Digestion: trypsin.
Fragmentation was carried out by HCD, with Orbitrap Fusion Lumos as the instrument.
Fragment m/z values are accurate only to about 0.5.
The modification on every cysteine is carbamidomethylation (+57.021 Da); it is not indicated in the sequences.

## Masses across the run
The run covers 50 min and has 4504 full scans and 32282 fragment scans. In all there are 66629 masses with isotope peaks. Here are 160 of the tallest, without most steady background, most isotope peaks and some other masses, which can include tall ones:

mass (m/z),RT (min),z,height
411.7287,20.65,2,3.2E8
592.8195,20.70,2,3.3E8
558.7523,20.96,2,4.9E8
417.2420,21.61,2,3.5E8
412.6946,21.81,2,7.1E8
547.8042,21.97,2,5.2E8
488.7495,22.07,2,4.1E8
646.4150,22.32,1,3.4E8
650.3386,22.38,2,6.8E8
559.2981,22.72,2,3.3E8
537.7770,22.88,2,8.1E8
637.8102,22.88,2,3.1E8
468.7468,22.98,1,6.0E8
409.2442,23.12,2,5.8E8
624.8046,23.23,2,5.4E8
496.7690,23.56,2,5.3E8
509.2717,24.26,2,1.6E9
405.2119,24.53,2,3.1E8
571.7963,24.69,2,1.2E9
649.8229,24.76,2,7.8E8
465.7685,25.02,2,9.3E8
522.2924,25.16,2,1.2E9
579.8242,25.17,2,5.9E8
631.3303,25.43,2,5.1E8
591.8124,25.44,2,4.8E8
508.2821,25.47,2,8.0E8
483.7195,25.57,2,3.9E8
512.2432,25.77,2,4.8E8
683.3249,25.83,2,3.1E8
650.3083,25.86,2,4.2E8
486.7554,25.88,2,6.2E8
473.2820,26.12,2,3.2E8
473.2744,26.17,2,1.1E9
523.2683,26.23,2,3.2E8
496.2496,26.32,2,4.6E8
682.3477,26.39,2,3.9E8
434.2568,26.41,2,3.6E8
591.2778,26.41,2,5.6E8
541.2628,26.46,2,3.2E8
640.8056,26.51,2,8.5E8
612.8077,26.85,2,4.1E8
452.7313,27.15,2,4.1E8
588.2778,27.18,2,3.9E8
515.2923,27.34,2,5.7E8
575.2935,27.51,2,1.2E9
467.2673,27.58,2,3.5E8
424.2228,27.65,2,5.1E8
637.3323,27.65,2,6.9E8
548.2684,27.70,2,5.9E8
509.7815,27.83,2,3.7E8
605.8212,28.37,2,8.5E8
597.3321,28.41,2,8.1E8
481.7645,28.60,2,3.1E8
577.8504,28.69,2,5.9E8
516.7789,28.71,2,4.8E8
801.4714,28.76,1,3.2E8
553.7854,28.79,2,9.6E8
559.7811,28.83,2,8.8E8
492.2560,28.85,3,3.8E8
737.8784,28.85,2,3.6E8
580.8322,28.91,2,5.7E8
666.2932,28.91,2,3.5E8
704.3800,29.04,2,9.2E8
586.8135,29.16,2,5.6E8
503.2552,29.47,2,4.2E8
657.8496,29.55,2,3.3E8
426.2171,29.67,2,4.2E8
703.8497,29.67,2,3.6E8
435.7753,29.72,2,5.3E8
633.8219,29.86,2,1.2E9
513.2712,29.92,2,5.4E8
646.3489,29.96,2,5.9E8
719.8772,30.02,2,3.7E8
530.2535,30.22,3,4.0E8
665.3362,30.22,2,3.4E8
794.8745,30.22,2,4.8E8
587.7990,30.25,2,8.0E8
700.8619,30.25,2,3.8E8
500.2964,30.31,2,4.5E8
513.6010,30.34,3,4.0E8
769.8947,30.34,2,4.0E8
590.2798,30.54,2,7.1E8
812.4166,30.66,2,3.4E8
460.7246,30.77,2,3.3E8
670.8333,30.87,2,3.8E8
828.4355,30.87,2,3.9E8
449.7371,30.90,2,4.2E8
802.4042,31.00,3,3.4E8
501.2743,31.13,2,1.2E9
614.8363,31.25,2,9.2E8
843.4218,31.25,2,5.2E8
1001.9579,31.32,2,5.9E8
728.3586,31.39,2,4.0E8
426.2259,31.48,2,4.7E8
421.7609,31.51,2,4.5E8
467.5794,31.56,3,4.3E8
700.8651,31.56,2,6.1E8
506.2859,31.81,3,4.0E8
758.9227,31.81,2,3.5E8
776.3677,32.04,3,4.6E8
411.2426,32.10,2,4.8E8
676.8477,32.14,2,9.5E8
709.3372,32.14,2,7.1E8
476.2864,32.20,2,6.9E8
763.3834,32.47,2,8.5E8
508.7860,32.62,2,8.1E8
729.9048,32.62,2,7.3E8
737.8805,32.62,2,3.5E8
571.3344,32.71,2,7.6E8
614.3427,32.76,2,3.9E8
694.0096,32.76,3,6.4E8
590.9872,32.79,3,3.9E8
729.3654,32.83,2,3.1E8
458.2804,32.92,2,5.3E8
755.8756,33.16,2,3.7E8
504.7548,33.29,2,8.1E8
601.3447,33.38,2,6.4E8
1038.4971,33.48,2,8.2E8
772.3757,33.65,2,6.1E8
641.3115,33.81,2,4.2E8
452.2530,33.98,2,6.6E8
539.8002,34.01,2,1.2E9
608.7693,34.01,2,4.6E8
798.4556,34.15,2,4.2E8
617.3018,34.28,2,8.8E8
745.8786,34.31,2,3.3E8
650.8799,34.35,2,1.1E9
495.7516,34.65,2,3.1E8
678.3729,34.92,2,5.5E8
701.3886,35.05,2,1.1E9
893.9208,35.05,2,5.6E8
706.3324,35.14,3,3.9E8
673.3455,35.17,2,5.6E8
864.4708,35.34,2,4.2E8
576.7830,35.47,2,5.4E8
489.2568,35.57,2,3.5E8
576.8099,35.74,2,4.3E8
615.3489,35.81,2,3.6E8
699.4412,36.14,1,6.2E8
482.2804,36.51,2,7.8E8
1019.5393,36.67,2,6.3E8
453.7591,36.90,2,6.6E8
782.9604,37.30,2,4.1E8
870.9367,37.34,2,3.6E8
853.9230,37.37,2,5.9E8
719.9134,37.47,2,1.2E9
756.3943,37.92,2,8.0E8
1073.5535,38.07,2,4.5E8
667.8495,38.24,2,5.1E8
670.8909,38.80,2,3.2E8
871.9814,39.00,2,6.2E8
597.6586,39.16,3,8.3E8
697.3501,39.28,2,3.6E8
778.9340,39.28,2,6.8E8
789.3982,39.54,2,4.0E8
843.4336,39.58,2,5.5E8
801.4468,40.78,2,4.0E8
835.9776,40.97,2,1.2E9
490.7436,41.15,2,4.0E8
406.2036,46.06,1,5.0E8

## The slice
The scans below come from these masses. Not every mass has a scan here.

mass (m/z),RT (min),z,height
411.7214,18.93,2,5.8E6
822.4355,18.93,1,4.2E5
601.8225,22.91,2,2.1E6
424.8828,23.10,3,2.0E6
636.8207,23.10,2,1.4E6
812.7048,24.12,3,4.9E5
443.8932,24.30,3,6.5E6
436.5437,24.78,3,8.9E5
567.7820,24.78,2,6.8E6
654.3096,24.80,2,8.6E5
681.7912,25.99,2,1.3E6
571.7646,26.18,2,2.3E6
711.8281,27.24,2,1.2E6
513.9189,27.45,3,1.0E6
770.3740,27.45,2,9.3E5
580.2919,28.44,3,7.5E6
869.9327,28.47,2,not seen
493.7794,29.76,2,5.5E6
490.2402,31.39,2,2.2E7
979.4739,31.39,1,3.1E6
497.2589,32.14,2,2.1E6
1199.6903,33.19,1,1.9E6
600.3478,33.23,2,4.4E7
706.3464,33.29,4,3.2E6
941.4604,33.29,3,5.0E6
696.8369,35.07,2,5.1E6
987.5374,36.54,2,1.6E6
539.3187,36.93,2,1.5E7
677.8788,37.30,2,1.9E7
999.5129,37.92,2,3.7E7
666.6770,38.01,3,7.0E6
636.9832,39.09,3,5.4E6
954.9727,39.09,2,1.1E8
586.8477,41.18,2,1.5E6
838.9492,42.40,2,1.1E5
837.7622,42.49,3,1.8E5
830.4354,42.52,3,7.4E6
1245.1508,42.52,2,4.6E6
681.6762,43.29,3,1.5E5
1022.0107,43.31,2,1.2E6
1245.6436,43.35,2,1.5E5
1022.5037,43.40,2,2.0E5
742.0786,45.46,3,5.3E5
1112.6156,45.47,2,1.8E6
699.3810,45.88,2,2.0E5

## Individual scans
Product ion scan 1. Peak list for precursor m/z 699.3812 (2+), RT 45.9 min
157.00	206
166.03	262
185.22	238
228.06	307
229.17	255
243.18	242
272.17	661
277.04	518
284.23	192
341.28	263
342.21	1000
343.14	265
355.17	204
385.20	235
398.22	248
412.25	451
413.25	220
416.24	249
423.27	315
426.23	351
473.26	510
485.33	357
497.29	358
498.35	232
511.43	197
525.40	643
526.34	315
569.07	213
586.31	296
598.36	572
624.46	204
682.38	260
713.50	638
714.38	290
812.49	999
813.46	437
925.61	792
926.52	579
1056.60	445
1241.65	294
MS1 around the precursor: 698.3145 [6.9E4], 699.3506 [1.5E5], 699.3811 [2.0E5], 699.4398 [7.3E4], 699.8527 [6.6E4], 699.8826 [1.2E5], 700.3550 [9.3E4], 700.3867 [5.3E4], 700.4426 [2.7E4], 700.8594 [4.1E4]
Best candidate: (carb)-IANMLVDINVPR, 90%
Assigned peaks: 157.00 [b1], 228.06 [b2], 272.17 [y2], 342.21 [b3], 473.26 [b4], 485.33 [y4], 586.31 [b5], 598.36 [y5], 713.50 [y6], 714.38 [y6 M+1], 812.49 [y7], 813.46 [y7 M+1], 925.61 [y8], 926.52 [y8 M+1], 1056.60 [y9], 1241.65 [y11]

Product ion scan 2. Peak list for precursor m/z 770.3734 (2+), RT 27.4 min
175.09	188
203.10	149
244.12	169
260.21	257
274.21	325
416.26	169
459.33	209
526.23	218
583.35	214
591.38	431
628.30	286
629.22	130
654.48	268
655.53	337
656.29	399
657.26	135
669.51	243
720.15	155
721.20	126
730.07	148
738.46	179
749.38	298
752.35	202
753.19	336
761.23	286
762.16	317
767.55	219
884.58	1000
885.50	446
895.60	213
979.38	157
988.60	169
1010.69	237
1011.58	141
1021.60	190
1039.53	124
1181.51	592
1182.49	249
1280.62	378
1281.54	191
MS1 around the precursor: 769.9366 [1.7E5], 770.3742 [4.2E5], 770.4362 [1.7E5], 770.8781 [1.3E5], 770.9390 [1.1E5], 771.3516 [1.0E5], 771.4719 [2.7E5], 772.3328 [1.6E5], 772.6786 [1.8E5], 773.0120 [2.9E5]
Best candidate: MAAMNHPNAQDVIK, 99%
Assigned peaks: 175.09 [a2], 203.10 [b2], 260.21 [y2], 274.21 [b3], 591.38 [b11(2+)], 628.30 [a6], 656.29 [b6], 657.26 [b6 M+1], 669.51 [y12(2+)], 761.23 [p-18(2+)], 884.58 [y8], 885.50 [y8 M+1], 1021.60 [y9], 1181.51 [b11], 1182.49 [b11 M+1], 1280.62 [b12], 1281.54 [b12 M+1]

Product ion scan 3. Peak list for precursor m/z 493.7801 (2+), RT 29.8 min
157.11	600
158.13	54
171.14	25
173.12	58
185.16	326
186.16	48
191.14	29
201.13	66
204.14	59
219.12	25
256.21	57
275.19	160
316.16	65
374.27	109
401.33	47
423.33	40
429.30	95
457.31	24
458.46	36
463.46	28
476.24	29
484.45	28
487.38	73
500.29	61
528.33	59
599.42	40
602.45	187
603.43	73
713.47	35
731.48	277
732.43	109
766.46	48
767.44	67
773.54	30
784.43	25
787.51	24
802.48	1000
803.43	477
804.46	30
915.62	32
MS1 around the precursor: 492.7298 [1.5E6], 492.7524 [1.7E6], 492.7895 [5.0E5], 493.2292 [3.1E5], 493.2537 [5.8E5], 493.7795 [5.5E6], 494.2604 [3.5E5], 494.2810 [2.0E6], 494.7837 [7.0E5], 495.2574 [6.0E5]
Best candidate: ALAEDIVAGK, 99%
Assigned peaks: 157.11 [a2], 185.16 [b2], 204.14 [y2], 256.21 [b3], 275.19 [y3], 374.27 [y4], 458.46 [y9(2+)], 487.38 [y5], 500.29 [b5], 602.45 [y6], 603.43 [y6 M+1], 713.47 [y7-18], 731.48 [y7], 732.43 [y7 M+1], 784.43 [y8-18], 802.48 [y8], 803.43 [y8 M+1], 915.62 [y9]

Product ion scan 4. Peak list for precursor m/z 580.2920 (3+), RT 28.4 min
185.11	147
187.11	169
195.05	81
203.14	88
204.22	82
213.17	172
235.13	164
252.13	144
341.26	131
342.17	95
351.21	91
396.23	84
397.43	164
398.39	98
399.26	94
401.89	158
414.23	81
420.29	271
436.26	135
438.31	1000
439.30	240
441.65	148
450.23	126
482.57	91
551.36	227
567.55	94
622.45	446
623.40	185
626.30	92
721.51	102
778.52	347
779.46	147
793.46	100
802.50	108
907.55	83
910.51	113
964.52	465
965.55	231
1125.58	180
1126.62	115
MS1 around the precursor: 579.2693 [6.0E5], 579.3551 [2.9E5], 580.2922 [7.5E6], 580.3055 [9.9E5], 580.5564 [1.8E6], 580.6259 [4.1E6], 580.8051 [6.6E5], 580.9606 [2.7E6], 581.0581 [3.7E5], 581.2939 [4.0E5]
Best candidate: ETEGSTGIGEGVAIPHGK, 99%
Assigned peaks: 187.11 [y2-17], 203.14 [a2], 204.22 [y2], 213.17 [b2-18], 341.26 [y3], 420.29 [y4-18], 438.31 [y4], 439.30 [y4 M+1], 441.65 [y14(3+)], 551.36 [y5], 622.45 [y6], 623.40 [y6 M+1], 721.51 [y7], 778.52 [y8], 779.46 [y8 M+1], 907.55 [y9], 964.52 [y10], 965.55 [y10 M+1]

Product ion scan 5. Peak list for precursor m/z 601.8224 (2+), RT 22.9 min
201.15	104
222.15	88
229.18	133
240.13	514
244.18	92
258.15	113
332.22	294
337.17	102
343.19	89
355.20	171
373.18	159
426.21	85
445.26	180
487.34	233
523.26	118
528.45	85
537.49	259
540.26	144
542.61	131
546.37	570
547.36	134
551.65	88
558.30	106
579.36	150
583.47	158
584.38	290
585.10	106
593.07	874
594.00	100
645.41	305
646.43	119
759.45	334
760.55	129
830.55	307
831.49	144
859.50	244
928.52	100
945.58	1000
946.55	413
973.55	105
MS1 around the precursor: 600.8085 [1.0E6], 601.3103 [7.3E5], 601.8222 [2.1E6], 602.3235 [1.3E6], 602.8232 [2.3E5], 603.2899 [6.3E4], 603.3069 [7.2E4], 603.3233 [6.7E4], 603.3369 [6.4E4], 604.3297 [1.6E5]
Best candidate: EKDANVTLGQK, 99%
Assigned peaks: 240.13 [b2-18], 258.15 [b2], 332.22 [y3], 355.20 [b3-18], 373.18 [b3], 426.21 [b4-18], 445.26 [y4], 537.49 [y10(2+)], 540.26 [b5-18], 546.37 [y5], 547.36 [y5 M+1], 558.30 [b5], 593.07 [p-18(2+)], 645.41 [y6], 646.43 [y6 M+1], 759.45 [y7], 760.55 [y7 M+1], 830.55 [y8], 831.49 [y8 M+1], 928.52 [b9], 945.58 [y9], 946.55 [y9 M+1]

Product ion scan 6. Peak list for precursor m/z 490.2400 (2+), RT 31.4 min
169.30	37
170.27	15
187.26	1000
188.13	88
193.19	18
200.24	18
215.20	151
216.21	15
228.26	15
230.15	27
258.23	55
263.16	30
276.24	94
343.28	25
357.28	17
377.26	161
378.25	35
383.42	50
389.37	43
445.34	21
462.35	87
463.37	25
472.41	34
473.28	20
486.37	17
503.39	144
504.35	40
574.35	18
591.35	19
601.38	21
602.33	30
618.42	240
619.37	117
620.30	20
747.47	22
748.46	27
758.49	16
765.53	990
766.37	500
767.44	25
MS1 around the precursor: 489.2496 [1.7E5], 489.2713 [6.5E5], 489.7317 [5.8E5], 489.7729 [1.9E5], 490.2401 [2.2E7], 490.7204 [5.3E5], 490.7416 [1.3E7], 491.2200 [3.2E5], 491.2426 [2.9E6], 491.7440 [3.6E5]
Best candidate: DVFDNIEK, 99%
Assigned peaks: 187.26 [a2], 215.20 [b2], 258.23 [y2-18], 276.24 [y2], 383.42 [y6(2+)], 389.37 [y3], 503.39 [y4], 504.35 [y4 M+1], 574.35 [b5-17], 591.35 [b5], 601.38 [y5-17], 618.42 [y5], 619.37 [y5 M+1], 747.47 [y6-18], 748.46 [y6-17], 765.53 [y6], 766.37 [y6 M+1]

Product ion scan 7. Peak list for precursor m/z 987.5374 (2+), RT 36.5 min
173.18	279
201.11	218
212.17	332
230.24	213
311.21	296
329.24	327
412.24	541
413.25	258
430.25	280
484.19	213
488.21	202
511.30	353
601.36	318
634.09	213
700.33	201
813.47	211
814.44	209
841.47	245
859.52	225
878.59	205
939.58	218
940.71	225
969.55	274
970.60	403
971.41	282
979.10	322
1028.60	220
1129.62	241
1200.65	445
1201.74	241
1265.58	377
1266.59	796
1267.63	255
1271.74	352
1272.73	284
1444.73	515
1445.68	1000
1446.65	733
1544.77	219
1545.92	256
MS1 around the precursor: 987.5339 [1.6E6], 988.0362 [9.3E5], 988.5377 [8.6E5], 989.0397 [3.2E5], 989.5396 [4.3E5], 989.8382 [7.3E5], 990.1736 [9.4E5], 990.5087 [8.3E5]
Best candidate: VFNQTIAATGNNAALLDLK, 90%
Assigned peaks: 488.21 [y4], 601.36 [y5], 1028.60 [y10], 1129.62 [y11], 1200.65 [y12], 1201.74 [y12 M+1], 1271.74 [y13], 1272.73 [y13 M+1]

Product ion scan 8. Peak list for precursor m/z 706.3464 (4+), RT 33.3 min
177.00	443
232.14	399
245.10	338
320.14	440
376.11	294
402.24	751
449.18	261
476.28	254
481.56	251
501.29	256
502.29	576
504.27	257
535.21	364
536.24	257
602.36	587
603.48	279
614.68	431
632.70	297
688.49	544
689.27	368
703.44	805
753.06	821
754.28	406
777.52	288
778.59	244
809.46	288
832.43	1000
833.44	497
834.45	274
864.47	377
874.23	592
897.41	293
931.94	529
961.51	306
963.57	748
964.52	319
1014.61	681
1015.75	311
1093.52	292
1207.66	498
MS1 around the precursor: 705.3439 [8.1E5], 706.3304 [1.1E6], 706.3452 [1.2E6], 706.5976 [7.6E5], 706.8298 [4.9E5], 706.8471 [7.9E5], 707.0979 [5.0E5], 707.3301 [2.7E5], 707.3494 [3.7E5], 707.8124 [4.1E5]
Best candidate: DKNILHMSHEGLELEDPSLEPQYK, 90%
Assigned peaks: 481.56 [y8(2+)], 502.29 [b13(3+)], 535.21 [y4], 688.49 [b12(2+)], 703.44 [b6-18], 753.06 [b13(2+)], 777.52 [y6], 809.46 [y14(2+) or b14(2+)], 864.47 [y7], 874.23 [y15(2+) or b15(2+)], 931.94 [b16(2+)], 961.51 [y8], 1014.61 [b18-18(2+)]

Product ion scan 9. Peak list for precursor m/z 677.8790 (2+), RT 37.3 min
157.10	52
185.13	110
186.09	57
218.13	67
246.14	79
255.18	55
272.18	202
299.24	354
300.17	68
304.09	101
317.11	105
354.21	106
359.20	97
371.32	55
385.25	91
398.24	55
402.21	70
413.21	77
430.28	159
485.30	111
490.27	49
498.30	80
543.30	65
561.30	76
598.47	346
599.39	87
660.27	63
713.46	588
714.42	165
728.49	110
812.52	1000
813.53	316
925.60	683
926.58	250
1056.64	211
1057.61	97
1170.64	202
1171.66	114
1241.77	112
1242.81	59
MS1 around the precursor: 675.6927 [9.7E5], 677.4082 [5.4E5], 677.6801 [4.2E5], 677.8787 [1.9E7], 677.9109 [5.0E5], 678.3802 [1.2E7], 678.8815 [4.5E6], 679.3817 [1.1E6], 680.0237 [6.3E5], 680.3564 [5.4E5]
Against scan 1, this peptide measures about 43.00 Da lighter. Recurring here: scan 1's y2, y4, y5, y6, y7, y8, y9 and y11. Shifted by that mass: scan 1's b2 to 185.13, b3 to 299.24, b4 to 430.28, b5 to 543.30.
Best candidate: IANMLVDINVPR, 99%
Assigned peaks: 185.13 [b2], 255.18 [y2-17], 272.18 [y2], 299.24 [b3], 354.21 [y3-17], 371.32 [y3], 402.21 [a4], 413.21 [b4-17], 430.28 [b4], 485.30 [y4], 543.30 [b5], 598.47 [y5], 599.39 [y5 M+1], 713.46 [y6], 714.42 [y6 M+1], 812.52 [y7], 813.53 [y7 M+1], 925.60 [y8], 926.58 [y8 M+1], 1056.64 [y9], 1057.61 [y9 M+1], 1170.64 [y10], 1171.66 [y10 M+1], 1241.77 [y11], 1242.81 [y11 M+1]

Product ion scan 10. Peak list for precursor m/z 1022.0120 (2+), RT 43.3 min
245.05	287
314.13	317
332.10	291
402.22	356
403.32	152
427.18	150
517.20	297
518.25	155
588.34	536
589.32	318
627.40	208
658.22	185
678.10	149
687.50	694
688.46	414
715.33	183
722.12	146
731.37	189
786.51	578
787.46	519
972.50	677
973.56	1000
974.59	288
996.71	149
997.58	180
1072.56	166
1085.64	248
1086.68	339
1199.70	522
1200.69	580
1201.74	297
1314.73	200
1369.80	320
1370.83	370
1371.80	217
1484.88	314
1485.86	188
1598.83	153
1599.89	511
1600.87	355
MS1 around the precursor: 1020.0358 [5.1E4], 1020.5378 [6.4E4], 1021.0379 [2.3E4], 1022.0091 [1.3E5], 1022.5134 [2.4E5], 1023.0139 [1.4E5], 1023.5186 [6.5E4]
Best candidate: DESIDNGLNLWVVADNIR, 99%
Assigned peaks: 245.05 [b2], 314.13 [b3-18], 332.10 [b3], 402.22 [y3], 427.18 [b4-18], 517.20 [y4], 588.34 [y5], 687.50 [y6], 731.37 [b7], 786.51 [y7], 972.50 [y8], 1085.64 [y9], 1199.70 [y10], 1369.80 [y12], 1598.83 [y14]

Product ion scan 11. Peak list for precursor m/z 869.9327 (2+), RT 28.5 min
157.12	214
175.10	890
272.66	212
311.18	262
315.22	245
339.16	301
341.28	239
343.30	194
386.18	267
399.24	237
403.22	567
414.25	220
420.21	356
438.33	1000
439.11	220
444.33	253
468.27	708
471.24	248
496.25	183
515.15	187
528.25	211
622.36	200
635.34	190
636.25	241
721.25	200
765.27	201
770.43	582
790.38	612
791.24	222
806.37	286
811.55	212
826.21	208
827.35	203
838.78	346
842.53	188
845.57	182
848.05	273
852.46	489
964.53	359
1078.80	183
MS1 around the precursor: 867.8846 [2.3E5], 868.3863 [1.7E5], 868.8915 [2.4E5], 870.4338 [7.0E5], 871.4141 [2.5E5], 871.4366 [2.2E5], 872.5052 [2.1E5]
Same neutral mass as scan 4, at another charge and at about the same time. Shared peaks include that scan's y3, y4, y6, y7 and y10.
Best candidate: ETEGSTGIGEGVAIPHGK, 90%
Assigned peaks: 341.28 [y3], 399.24 [b4-18], 420.21 [y4-18], 438.33 [y4], 622.36 [y6], 721.25 [y7], 964.53 [y10]

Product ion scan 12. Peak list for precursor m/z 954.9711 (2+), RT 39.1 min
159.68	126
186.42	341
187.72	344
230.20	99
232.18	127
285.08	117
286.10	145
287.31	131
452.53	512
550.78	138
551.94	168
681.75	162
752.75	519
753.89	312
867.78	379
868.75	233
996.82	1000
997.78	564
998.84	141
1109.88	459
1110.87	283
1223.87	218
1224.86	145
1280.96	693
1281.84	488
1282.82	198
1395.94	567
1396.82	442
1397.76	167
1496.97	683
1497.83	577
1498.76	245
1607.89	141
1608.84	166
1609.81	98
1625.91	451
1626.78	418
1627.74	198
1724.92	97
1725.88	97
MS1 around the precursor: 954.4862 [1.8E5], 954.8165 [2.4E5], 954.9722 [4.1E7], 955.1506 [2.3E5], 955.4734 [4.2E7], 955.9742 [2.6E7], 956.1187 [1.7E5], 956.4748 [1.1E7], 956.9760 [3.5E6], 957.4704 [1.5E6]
Best candidate: ALVETDGNIEDAMVYLR, 99%
Assigned peaks: 550.78 [y4], 681.75 [y5], 752.75 [y6], 753.89 [y6 M+1], 867.78 [y7], 868.75 [y7 M+1], 996.82 [y8], 997.78 [y8 M+1], 1109.88 [y9], 1110.87 [y9 M+1], 1223.87 [y10], 1224.86 [y10 M+1], 1280.96 [y11], 1281.84 [y11 M+1], 1395.94 [y12], 1396.82 [y12 M+1], 1496.97 [y13], 1497.83 [y13 M+1], 1625.91 [y14], 1626.78 [y14 M+1], 1724.92 [y15], 1725.88 [y15 M+1]

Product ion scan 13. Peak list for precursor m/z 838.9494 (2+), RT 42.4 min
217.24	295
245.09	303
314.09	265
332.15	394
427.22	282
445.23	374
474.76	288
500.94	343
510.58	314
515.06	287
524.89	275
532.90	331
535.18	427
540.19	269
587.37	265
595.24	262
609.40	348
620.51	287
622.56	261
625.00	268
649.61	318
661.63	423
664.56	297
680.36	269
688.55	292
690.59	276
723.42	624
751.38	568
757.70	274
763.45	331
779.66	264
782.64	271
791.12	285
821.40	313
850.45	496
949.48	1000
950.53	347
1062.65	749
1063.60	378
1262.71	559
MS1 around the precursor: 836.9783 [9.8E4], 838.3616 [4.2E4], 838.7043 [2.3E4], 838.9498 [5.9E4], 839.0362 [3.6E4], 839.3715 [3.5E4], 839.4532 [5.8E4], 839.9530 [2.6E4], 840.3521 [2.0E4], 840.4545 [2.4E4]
Best candidate: GLPFSIIVVSEGAMEK, 90%
Assigned peaks: 535.18 [y5], 587.37 [a6], 751.38 [y7], 850.45 [y8], 949.48 [y9], 950.53 [y9 M+1], 1062.65 [y10], 1063.60 [y10 M+1], 1262.71 [y12]

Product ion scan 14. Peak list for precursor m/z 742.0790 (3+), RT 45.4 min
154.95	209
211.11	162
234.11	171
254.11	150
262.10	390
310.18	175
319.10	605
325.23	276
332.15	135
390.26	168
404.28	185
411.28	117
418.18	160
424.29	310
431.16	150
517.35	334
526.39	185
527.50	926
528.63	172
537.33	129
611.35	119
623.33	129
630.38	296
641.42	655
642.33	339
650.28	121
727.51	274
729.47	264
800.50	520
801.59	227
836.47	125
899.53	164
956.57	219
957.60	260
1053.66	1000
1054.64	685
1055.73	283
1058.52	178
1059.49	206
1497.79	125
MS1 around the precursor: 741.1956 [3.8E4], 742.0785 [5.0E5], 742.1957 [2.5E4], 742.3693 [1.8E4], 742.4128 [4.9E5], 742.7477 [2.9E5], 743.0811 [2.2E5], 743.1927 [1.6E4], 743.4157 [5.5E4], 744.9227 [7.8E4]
Best candidate: NFGVPLVTDDIPGVAVIIGEAK, 99%
Assigned peaks: 234.11 [a2], 262.10 [b2], 319.10 [b3], 390.26 [a4], 404.28 [y4], 418.18 [b4], 517.35 [y5], 527.50 [y11(2+)], 611.35 [b6-17], 630.38 [y6], 641.42 [y13(2+)], 727.51 [b7], 729.47 [y7], 800.50 [y8], 801.59 [y8 M+1], 899.53 [y9], 956.57 [y10], 1053.66 [y11], 1054.64 [y11 M+1], 1058.52 [b10], 1497.79 [y15]

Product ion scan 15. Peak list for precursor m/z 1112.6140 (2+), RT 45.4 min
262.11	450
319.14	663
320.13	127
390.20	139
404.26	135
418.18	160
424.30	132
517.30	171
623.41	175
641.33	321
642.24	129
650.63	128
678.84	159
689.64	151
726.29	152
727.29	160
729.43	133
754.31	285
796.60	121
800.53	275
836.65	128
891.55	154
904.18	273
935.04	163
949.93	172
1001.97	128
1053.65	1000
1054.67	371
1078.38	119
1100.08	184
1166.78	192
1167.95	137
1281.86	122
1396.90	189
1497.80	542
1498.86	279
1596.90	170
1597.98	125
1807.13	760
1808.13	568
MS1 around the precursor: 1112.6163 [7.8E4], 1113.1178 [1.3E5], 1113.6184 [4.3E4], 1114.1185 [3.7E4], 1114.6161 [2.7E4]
The same neutral mass as scan 14, at another charge and at about the same time. Shared peaks include that scan's b7, y4, y5, y7, y8, y11, y13(2+) and y15.
Best candidate: NFGVPLVTDDIPGVAVIIGEAK, 99%
Assigned peaks: 262.11 [b2], 319.14 [b3], 390.20 [a4], 404.26 [y4], 418.18 [b4], 517.30 [y5], 641.33 [y13(2+)], 727.29 [b7], 729.43 [y7], 800.53 [y8], 904.18 [y18(2+)], 1053.65 [y11], 1054.67 [y11 M+1], 1166.78 [y12], 1167.95 [y12 M+1], 1281.86 [y13], 1396.90 [y14], 1497.80 [y15], 1498.86 [y15 M+1], 1596.90 [y16], 1597.98 [y16 M+1], 1807.13 [y18], 1808.13 [y18 M+1]

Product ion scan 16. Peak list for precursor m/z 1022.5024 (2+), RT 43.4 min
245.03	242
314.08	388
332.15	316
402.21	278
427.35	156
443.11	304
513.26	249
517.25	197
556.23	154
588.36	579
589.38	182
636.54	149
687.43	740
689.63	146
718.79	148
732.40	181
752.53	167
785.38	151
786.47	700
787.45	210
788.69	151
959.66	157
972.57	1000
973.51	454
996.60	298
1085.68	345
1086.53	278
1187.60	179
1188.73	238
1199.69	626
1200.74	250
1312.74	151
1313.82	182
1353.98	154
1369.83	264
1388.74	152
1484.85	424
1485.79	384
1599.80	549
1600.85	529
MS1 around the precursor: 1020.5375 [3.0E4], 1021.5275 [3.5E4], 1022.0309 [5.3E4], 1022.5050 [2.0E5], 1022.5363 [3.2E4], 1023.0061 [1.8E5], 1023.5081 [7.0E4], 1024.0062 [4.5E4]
Relative to scan 10, the neutral mass is about 0.98 Da heavier. Recurring here: scan 10's y4, y5, y6, y7, y8, y9, y10 and y12.
Best candidate: DESIDN(deam)GLNLWVVADNIR, 98%
Assigned peaks: 245.03 [b2], 314.08 [b3-18], 332.15 [b3], 402.21 [y3], 427.35 [b4-18], 517.25 [y4], 588.36 [y5], 589.38 [y5 M+1], 687.43 [y6], 732.40 [b7], 786.47 [y7], 787.45 [y7 M+1], 972.57 [y8], 973.51 [y8 M+1], 1085.68 [y9], 1086.53 [y9 M+1], 1199.69 [y10], 1200.74 [y10 M+1], 1312.74 [y11], 1369.83 [y12], 1484.85 [y13], 1485.79 [y13 M+1], 1599.80 [y14], 1600.85 [y14 M+1]

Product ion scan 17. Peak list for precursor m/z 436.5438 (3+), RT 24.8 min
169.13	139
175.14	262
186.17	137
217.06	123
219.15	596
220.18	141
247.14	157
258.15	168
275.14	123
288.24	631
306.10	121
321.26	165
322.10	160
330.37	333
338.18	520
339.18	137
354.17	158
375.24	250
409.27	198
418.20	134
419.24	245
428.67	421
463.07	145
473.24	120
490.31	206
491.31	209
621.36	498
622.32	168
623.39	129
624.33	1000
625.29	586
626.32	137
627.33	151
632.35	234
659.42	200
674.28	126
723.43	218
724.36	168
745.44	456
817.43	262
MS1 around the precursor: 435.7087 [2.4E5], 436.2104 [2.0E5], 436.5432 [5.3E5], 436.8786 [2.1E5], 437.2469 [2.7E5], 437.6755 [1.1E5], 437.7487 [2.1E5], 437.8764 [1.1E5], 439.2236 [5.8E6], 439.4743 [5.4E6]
Best candidate: TDHHPVMSDLR, 99%
Assigned peaks: 175.14 [y1], 217.06 [b2], 288.24 [y2], 354.17 [b3], 409.27 [y7(2+)], 473.24 [b4-18 or y4-17], 490.31 [y4], 491.31 [b4], 621.36 [y5], 622.32 [y5 M+1], 817.43 [y7]

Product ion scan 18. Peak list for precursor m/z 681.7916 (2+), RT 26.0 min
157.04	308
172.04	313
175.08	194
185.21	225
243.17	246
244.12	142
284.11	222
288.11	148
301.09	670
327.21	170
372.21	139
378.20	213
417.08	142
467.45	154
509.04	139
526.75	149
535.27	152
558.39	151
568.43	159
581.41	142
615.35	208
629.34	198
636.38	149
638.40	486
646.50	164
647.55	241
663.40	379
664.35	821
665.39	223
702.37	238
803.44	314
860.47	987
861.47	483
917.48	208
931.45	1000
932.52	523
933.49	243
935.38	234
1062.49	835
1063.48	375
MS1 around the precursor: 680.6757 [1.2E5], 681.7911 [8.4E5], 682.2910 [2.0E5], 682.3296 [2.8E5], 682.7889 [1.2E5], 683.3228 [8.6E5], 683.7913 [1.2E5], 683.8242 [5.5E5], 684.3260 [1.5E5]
Best candidate: NGEMAGTSGYGYR, 99%
Assigned peaks: 157.04 [y1-18], 172.04 [b2], 175.08 [y1], 284.11 [b3-17], 301.09 [b3], 378.20 [y3-17], 558.39 [y4], 615.35 [y5], 702.37 [y6], 803.44 [y7], 860.47 [y8], 861.47 [y8 M+1], 931.45 [y9], 932.52 [y9 M+1], 1062.49 [y10], 1063.48 [y10 M+1]

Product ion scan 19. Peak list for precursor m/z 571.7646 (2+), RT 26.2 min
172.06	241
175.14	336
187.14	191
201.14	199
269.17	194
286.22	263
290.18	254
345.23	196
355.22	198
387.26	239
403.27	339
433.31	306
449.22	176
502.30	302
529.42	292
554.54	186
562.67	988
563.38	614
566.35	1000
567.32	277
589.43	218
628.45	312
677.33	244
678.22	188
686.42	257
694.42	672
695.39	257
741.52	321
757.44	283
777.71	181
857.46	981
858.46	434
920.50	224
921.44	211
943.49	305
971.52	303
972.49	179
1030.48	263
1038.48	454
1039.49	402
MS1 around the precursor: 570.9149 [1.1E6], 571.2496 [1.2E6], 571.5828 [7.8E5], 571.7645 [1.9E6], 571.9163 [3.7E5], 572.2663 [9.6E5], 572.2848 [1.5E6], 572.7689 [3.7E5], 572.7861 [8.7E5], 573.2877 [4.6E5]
Best candidate: NGNYQYIDR, 99%
Assigned peaks: 172.06 [b2], 175.14 [y1], 269.17 [b3-17], 286.22 [b3], 290.18 [y2], 403.27 [y3], 449.22 [b4], 562.67 [p-18(2+)], 566.35 [y4], 567.32 [y4 M+1], 677.33 [y5-17], 694.42 [y5], 695.39 [y5 M+1], 857.46 [y6], 858.46 [y6 M+1], 971.52 [y7], 972.49 [y7 M+1]

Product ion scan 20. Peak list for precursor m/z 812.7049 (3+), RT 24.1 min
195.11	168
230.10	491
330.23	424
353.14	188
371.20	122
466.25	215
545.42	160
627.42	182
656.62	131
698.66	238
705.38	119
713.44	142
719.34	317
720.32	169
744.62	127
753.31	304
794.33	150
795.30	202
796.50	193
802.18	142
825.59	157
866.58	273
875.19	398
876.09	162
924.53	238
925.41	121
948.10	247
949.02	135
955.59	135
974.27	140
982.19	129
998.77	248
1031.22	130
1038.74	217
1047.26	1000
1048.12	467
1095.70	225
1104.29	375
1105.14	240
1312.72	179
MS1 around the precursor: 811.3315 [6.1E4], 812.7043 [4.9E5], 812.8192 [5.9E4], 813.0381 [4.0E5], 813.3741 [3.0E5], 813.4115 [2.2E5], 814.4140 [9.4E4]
Best candidate: TQNPTYEDVCHHNTGHAEVVK, 99%
Assigned peaks: 230.10 [b2], 545.42 [y5], 698.66 [y18(3+)], 705.38 [b6], 744.62 [y13(2+)], 802.18 [y14(2+)], 866.58 [y15(2+)], 948.10 [y16(2+)], 982.19 [b17(2+)], 998.77 [y17(2+)], 1047.26 [y18(2+)], 1104.29 [y19(2+)]

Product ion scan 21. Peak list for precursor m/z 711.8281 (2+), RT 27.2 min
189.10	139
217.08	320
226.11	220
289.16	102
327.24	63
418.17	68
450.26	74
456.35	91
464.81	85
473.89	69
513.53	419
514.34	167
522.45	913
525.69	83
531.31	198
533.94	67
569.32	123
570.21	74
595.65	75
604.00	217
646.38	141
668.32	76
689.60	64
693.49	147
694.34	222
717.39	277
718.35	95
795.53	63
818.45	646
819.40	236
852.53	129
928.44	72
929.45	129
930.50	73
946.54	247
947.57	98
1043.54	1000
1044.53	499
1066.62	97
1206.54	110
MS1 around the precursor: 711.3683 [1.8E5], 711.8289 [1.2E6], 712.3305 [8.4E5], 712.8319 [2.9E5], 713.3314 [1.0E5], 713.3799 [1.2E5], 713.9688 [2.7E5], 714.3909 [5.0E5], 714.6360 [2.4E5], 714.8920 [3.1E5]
Best candidate: SEYPQTADLENR, 99%
Assigned peaks: 189.10 [a2], 217.08 [b2], 289.16 [y2], 418.17 [y3], 464.81 [y8-18(2+)], 473.89 [y8(2+)], 513.53 [y9-18(2+)], 522.45 [y9(2+)], 531.31 [y4], 604.00 [y10(2+)], 646.38 [y5], 668.32 [y11(2+)], 717.39 [y6], 718.35 [y6 M+1], 818.45 [y7], 819.40 [y7 M+1], 928.44 [y8-18], 929.45 [y8-17], 930.50 [y8-17 M+1], 946.54 [y8], 947.57 [y8 M+1], 1043.54 [y9], 1044.53 [y9 M+1], 1206.54 [y10]

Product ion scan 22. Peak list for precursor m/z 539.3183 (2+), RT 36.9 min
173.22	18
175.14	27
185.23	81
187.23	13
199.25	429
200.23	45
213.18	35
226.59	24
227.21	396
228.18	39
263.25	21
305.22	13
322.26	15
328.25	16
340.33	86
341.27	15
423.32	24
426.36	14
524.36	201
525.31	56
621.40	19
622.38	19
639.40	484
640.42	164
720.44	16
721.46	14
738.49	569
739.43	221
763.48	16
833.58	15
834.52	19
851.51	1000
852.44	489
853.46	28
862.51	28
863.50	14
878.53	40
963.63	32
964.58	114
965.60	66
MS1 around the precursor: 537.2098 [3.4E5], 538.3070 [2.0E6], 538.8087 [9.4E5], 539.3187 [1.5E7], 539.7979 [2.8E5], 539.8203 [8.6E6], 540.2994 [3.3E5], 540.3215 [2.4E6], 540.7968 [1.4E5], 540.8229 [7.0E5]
Best candidate: LLLVDTTFR, 99%
Assigned peaks: 175.14 [y1], 199.25 [a2], 227.21 [b2], 340.33 [b3], 423.32 [y3], 524.36 [y4], 525.31 [y4 M+1], 621.40 [y5-18], 639.40 [y5], 640.42 [y5 M+1], 720.44 [y6-18], 738.49 [y6], 739.43 [y6 M+1], 851.51 [y7], 852.44 [y7 M+1], 964.58 [y8], 965.60 [y8 M+1]

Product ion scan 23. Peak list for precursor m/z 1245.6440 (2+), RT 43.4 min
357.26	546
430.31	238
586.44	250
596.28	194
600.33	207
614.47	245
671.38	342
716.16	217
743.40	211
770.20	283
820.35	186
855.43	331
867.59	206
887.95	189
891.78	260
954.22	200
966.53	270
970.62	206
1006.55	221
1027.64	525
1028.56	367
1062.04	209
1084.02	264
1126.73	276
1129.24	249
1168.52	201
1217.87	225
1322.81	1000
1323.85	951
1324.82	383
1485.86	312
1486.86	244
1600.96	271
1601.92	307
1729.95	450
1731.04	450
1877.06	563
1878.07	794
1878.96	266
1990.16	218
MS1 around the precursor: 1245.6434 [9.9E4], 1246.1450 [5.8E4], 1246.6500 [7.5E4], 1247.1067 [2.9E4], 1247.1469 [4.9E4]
Best candidate: AGN(deam)SVALFEDYPVVGDAIASGVPLK, 90%
Assigned peaks: 357.26 [y3], 430.31 [b5], 586.44 [a7], 596.28 [b7-18], 600.33 [y6], 614.47 [b7], 671.38 [y7], 743.40 [b8-18], 855.43 [y9], 970.62 [y10], 1027.64 [y11], 1028.56 [y11 M+1], 1126.73 [y12], 1168.52 [b11], 1322.81 [y14], 1323.85 [y14 M+1], 1485.86 [y15], 1486.86 [y15 M+1], 1600.96 [y16], 1601.92 [y16 M+1], 1729.95 [y17], 1731.04 [y17 M+1], 1877.06 [y18], 1878.07 [y18 M+1], 1990.16 [y19]

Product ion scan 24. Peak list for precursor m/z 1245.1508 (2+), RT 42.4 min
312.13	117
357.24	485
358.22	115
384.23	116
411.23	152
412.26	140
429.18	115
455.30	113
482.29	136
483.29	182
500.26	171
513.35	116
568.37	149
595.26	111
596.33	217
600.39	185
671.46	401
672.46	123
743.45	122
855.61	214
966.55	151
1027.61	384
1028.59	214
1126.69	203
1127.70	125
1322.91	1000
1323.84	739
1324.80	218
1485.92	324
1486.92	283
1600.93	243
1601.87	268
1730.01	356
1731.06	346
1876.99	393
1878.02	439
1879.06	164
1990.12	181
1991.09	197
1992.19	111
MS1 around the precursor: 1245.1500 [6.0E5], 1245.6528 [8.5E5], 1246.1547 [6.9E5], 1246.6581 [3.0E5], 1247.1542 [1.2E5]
Compared with scan 23, this peptide measures about 0.99 Da lighter. Shared peaks include that scan's y11, y12, y14, y15, y16, y17, y18 and y19.
Best candidate: AGNSVALFEDYPVVGDAIASGVPLK, 99%
Assigned peaks: 312.13 [b4-18], 357.24 [y3], 358.22 [y3 M+1], 411.23 [b5-18], 429.18 [b5], 482.29 [b6-18], 483.29 [b6-17], 500.26 [b6], 513.35 [y5], 595.26 [b7-18], 596.33 [b7-17], 600.39 [y6], 671.46 [y7], 672.46 [y7 M+1], 743.45 [b8-17], 855.61 [y9], 1027.61 [y11], 1028.59 [y11 M+1], 1126.69 [y12], 1127.70 [y12 M+1], 1322.91 [y14], 1323.84 [y14 M+1], 1485.92 [y15], 1486.92 [y15 M+1], 1600.93 [y16], 1601.87 [y16 M+1], 1730.01 [y17], 1731.06 [y17 M+1], 1876.99 [y18], 1878.02 [y18 M+1], 1990.12 [y19], 1991.09 [y19 M+1]

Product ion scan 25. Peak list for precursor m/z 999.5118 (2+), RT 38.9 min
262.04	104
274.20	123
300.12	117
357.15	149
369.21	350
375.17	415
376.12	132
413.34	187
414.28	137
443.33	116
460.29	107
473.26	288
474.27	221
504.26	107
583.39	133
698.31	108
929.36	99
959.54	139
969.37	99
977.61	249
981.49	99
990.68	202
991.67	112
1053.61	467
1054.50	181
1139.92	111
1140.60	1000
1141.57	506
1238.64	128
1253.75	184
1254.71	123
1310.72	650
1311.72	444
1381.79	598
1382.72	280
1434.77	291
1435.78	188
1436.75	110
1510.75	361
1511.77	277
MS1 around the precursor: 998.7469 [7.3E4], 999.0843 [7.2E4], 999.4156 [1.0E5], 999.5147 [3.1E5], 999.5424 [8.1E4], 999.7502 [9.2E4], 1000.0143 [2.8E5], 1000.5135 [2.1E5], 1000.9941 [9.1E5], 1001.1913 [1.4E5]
Best candidate: LFNLEAGISPEEDTLPPR, 99%
Assigned peaks: 357.15 [b3-18], 369.21 [y3], 375.17 [b3], 376.12 [b3 M+1], 460.29 [a4], 583.39 [y5], 698.31 [y6], 990.68 [p-18(2+)], 1053.61 [y9], 1054.50 [y9 M+1], 1140.60 [y10], 1141.57 [y10 M+1], 1253.75 [y11], 1254.71 [y11 M+1], 1310.72 [y12], 1311.72 [y12 M+1], 1381.79 [y13], 1382.72 [y13 M+1], 1510.75 [y14], 1511.77 [y14 M+1]

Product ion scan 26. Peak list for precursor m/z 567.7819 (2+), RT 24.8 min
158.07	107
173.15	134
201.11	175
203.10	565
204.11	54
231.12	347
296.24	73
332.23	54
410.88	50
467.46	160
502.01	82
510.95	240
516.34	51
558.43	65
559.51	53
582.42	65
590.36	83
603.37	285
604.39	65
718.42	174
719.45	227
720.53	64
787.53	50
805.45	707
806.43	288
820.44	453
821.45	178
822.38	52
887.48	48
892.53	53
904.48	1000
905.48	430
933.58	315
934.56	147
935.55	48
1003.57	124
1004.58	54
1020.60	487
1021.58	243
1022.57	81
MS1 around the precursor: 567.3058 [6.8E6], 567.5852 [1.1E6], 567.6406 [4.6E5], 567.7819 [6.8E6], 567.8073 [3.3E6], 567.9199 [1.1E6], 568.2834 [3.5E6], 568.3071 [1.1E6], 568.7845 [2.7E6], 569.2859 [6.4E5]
Best candidate: MVVSDSQVNR, 99%
Assigned peaks: 158.07 [y1-17], 203.10 [a2], 231.12 [b2], 516.34 [y4], 603.37 [y5], 604.39 [y5 M+1], 718.42 [y6], 719.45 [a7], 787.53 [y7-18], 805.45 [y7], 806.43 [y7 M+1], 887.48 [y8-17], 904.48 [y8], 905.48 [y8 M+1], 1003.57 [y9], 1004.58 [y9 M+1]

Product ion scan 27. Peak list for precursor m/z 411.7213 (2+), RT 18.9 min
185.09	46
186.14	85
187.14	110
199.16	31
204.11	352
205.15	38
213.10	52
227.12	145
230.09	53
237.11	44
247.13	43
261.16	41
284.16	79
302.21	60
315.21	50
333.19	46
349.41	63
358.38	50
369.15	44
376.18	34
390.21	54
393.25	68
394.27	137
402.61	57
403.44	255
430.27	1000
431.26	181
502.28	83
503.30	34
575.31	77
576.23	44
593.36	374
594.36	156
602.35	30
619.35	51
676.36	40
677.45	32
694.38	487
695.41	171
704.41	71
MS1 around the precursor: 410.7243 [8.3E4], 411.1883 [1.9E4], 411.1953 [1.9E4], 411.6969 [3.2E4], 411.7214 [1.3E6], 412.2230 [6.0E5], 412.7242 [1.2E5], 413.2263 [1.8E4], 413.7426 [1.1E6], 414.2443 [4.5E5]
Best candidate: KTYPEGK, 99%
Assigned peaks: 186.14 [y2-18], 187.14 [y2-17], 204.11 [y2], 213.10 [b2-17], 230.09 [b2], 315.21 [y3-18], 333.19 [y3], 376.18 [b3-17], 393.25 [b3], 430.27 [y4], 431.26 [y4 M+1], 575.31 [y5-18], 593.36 [y5], 594.36 [y5 M+1], 602.35 [b5-17], 619.35 [b5], 694.38 [y6], 695.41 [y6 M+1]

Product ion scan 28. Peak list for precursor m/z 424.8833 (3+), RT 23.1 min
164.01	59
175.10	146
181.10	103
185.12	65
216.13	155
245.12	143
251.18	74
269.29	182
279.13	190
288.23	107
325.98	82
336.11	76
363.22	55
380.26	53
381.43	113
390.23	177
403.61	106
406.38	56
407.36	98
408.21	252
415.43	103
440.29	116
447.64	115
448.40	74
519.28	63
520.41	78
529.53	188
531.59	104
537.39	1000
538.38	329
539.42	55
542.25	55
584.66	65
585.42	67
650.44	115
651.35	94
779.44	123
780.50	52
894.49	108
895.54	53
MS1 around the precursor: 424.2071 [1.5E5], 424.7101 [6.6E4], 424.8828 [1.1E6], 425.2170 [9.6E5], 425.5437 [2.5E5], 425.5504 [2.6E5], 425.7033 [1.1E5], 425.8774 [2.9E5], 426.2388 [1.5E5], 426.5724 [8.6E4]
Best candidate: SQYDEIPHKR, 99%
Assigned peaks: 175.10 [y1], 216.13 [b2], 269.29 [y4(2+)], 325.98 [y5(2+)], 381.43 [y6-18(2+)], 390.23 [y6(2+)], 408.21 [b7-18(2+)], 440.29 [y3], 447.64 [y7(2+)], 519.28 [y4-18], 529.53 [y8(2+)], 537.39 [y4], 538.38 [y4 M+1], 650.44 [y5], 779.44 [y6], 780.50 [y6 M+1], 894.49 [y7], 895.54 [y7 M+1]

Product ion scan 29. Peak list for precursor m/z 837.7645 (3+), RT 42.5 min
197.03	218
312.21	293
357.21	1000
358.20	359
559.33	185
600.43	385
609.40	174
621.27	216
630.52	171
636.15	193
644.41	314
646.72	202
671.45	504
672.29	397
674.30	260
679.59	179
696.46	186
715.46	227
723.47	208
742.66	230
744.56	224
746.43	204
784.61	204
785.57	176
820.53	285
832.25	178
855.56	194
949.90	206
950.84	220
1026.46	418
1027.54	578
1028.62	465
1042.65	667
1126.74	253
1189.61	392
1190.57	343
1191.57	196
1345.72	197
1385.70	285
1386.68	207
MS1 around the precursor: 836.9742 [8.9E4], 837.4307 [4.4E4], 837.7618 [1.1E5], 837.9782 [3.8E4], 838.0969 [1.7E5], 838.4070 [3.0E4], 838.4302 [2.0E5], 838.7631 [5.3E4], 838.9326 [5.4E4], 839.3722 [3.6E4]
Best candidate: AGNSVALFEDYPVVGDAIASGVPLK, carrying a sodium ion in place of a proton (+21.982 Da) at an undetermined site, 40% or another sequence or form, 60%
Assigned peaks: 312.21 [b4-18], 357.21 [y3], 600.43 [y6], 671.45 [y7], 784.61 [y8], 855.56 [y9], 949.90 [y18(2+)], 1026.46 [b10], 1027.54 [y11], 1126.74 [y12 or b23(2+)], 1189.61 [b11], 1190.57 [b11 M+1], 1385.70 [b13], 1386.68 [b13 M+1]

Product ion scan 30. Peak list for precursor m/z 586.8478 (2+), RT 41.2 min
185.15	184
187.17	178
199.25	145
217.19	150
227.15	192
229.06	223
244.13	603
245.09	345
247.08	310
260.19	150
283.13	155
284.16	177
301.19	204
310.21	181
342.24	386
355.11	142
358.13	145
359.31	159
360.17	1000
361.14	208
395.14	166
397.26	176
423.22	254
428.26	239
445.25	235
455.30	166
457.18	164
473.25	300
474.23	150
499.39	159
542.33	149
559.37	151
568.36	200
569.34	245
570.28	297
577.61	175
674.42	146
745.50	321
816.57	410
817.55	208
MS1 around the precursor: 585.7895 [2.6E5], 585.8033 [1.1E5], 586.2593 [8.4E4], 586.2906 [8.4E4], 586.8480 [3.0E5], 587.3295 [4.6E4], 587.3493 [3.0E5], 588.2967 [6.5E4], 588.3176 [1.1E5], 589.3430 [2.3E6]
Best candidate: AGDLAAILTSLK, 90%
Assigned peaks: 244.13 [b3], 260.19 [y2], 428.26 [b5], 499.39 [b6], 674.42 [y6], 745.50 [y7], 816.57 [y8], 817.55 [y8 M+1]

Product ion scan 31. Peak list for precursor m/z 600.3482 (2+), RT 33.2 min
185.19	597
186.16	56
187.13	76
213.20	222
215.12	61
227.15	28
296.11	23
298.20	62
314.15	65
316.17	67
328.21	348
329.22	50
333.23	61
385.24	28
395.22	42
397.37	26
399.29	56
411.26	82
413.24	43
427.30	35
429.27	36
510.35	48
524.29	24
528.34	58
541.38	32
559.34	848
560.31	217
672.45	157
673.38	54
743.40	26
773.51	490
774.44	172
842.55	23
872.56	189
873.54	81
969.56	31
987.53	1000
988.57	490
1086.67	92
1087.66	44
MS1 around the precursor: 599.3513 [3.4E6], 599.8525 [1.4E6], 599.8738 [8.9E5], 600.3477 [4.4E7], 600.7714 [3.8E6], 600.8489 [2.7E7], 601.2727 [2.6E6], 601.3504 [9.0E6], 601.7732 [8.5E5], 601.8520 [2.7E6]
Best candidate: LVDVTIPESVK, 99%
Assigned peaks: 185.19 [a2], 213.20 [b2], 316.17 [y3-17], 328.21 [b3], 333.23 [y3], 399.29 [a4], 427.30 [b4], 510.35 [b5-18], 528.34 [b5], 541.38 [y5-18], 559.34 [y5], 560.31 [y5 M+1], 672.45 [y6], 673.38 [y6 M+1], 773.51 [y7], 774.44 [y7 M+1], 872.56 [y8], 873.54 [y8 M+1], 969.56 [y9-18], 987.53 [y9], 988.57 [y9 M+1], 1086.67 [y10], 1087.66 [y10 M+1]

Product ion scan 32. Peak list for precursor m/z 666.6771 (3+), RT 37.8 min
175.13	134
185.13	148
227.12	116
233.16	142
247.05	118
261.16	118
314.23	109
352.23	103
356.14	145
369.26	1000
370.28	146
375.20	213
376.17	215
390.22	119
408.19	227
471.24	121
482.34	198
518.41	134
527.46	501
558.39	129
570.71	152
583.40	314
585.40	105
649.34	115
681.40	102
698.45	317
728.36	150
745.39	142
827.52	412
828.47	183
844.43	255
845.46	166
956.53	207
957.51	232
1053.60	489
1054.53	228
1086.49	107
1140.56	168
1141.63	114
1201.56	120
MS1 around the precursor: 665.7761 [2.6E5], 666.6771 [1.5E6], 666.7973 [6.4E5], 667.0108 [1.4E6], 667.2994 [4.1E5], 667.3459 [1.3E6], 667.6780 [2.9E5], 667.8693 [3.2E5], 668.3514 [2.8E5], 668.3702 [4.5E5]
The same neutral mass as scan 25, in a different charge state. Recurring here: scan 25's b3, y3, y5, y6, y9 and y10.
Best candidate: LFNLEAGISPEEDTLPPR, 99%
Assigned peaks: 175.13 [y1], 185.13 [y3(2+)], 233.16 [a2], 261.16 [b2], 352.23 [y3-17], 369.26 [y3], 370.28 [y3 M+1], 375.20 [b3], 471.24 [b4-17], 482.34 [y4], 518.41 [y9-18(2+)], 527.46 [y9(2+)], 570.71 [y10(2+)], 583.40 [y5], 681.40 [y6-17], 698.45 [y6], 728.36 [b7-17], 745.39 [b7], 827.52 [y7], 828.47 [y7 M+1], 956.53 [y8], 1053.60 [y9], 1054.53 [y9 M+1], 1140.56 [y10], 1141.63 [y10 M+1]

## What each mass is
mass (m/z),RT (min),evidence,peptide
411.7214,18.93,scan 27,KTYPEGK
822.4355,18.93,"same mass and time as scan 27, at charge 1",KTYPEGK
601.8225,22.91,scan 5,EKDANVTLGQK
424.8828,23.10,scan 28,SQYDEIPHKR
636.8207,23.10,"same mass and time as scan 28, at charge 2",SQYDEIPHKR
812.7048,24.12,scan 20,TQNPTYEDVCHHNTGHAEVVK
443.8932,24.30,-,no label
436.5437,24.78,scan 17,TDHHPVMSDLR
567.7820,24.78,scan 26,MVVSDSQVNR
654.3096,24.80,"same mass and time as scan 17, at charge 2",TDHHPVMSDLR
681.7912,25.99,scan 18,NGEMAGTSGYGYR
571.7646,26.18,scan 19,NGNYQYIDR
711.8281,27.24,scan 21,SEYPQTADLENR
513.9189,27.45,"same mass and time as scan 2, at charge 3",MAAMNHPNAQDVIK
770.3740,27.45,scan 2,MAAMNHPNAQDVIK
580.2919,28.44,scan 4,ETEGSTGIGEGVAIPHGK
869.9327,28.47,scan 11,ETEGSTGIGEGVAIPHGK
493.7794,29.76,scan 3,ALAEDIVAGK
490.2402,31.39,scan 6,DVFDNIEK
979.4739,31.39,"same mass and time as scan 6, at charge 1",DVFDNIEK
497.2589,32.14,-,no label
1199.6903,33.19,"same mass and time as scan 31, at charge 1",LVDVTIPESVK
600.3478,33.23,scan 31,LVDVTIPESVK
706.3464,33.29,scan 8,DKNILHMSHEGLELEDPSLEPQYK
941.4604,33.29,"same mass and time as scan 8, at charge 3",DKNILHMSHEGLELEDPSLEPQYK
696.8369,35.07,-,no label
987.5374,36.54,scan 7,VFNQTIAATGNNAALLDLK
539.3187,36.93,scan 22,LLLVDTTFR
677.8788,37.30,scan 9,IANMLVDINVPR
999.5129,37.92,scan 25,LFNLEAGISPEEDTLPPR
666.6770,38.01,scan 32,LFNLEAGISPEEDTLPPR
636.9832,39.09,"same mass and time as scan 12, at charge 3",ALVETDGNIEDAMVYLR
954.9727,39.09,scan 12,ALVETDGNIEDAMVYLR
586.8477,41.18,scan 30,AGDLAAILTSLK
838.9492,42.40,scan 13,GLPFSIIVVSEGAMEK
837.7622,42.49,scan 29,AGNSVALFEDYPVVGDAIASGVPLK with a sodium ion in place of a proton (+21.982 Da) (unlocalised) (only a guess)
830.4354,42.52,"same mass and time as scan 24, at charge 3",AGNSVALFEDYPVVGDAIASGVPLK
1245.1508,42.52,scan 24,AGNSVALFEDYPVVGDAIASGVPLK
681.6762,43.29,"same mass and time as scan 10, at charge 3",DESIDNGLNLWVVADNIR
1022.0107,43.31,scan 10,DESIDNGLNLWVVADNIR
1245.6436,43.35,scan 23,AGN(deam)SVALFEDYPVVGDAIASGVPLK
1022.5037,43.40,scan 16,DESIDN(deam)GLNLWVVADNIR
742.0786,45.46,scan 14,NFGVPLVTDDIPGVAVIIGEAK
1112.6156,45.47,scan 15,NFGVPLVTDDIPGVAVIIGEAK
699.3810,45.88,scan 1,(carb)-IANMLVDINVPR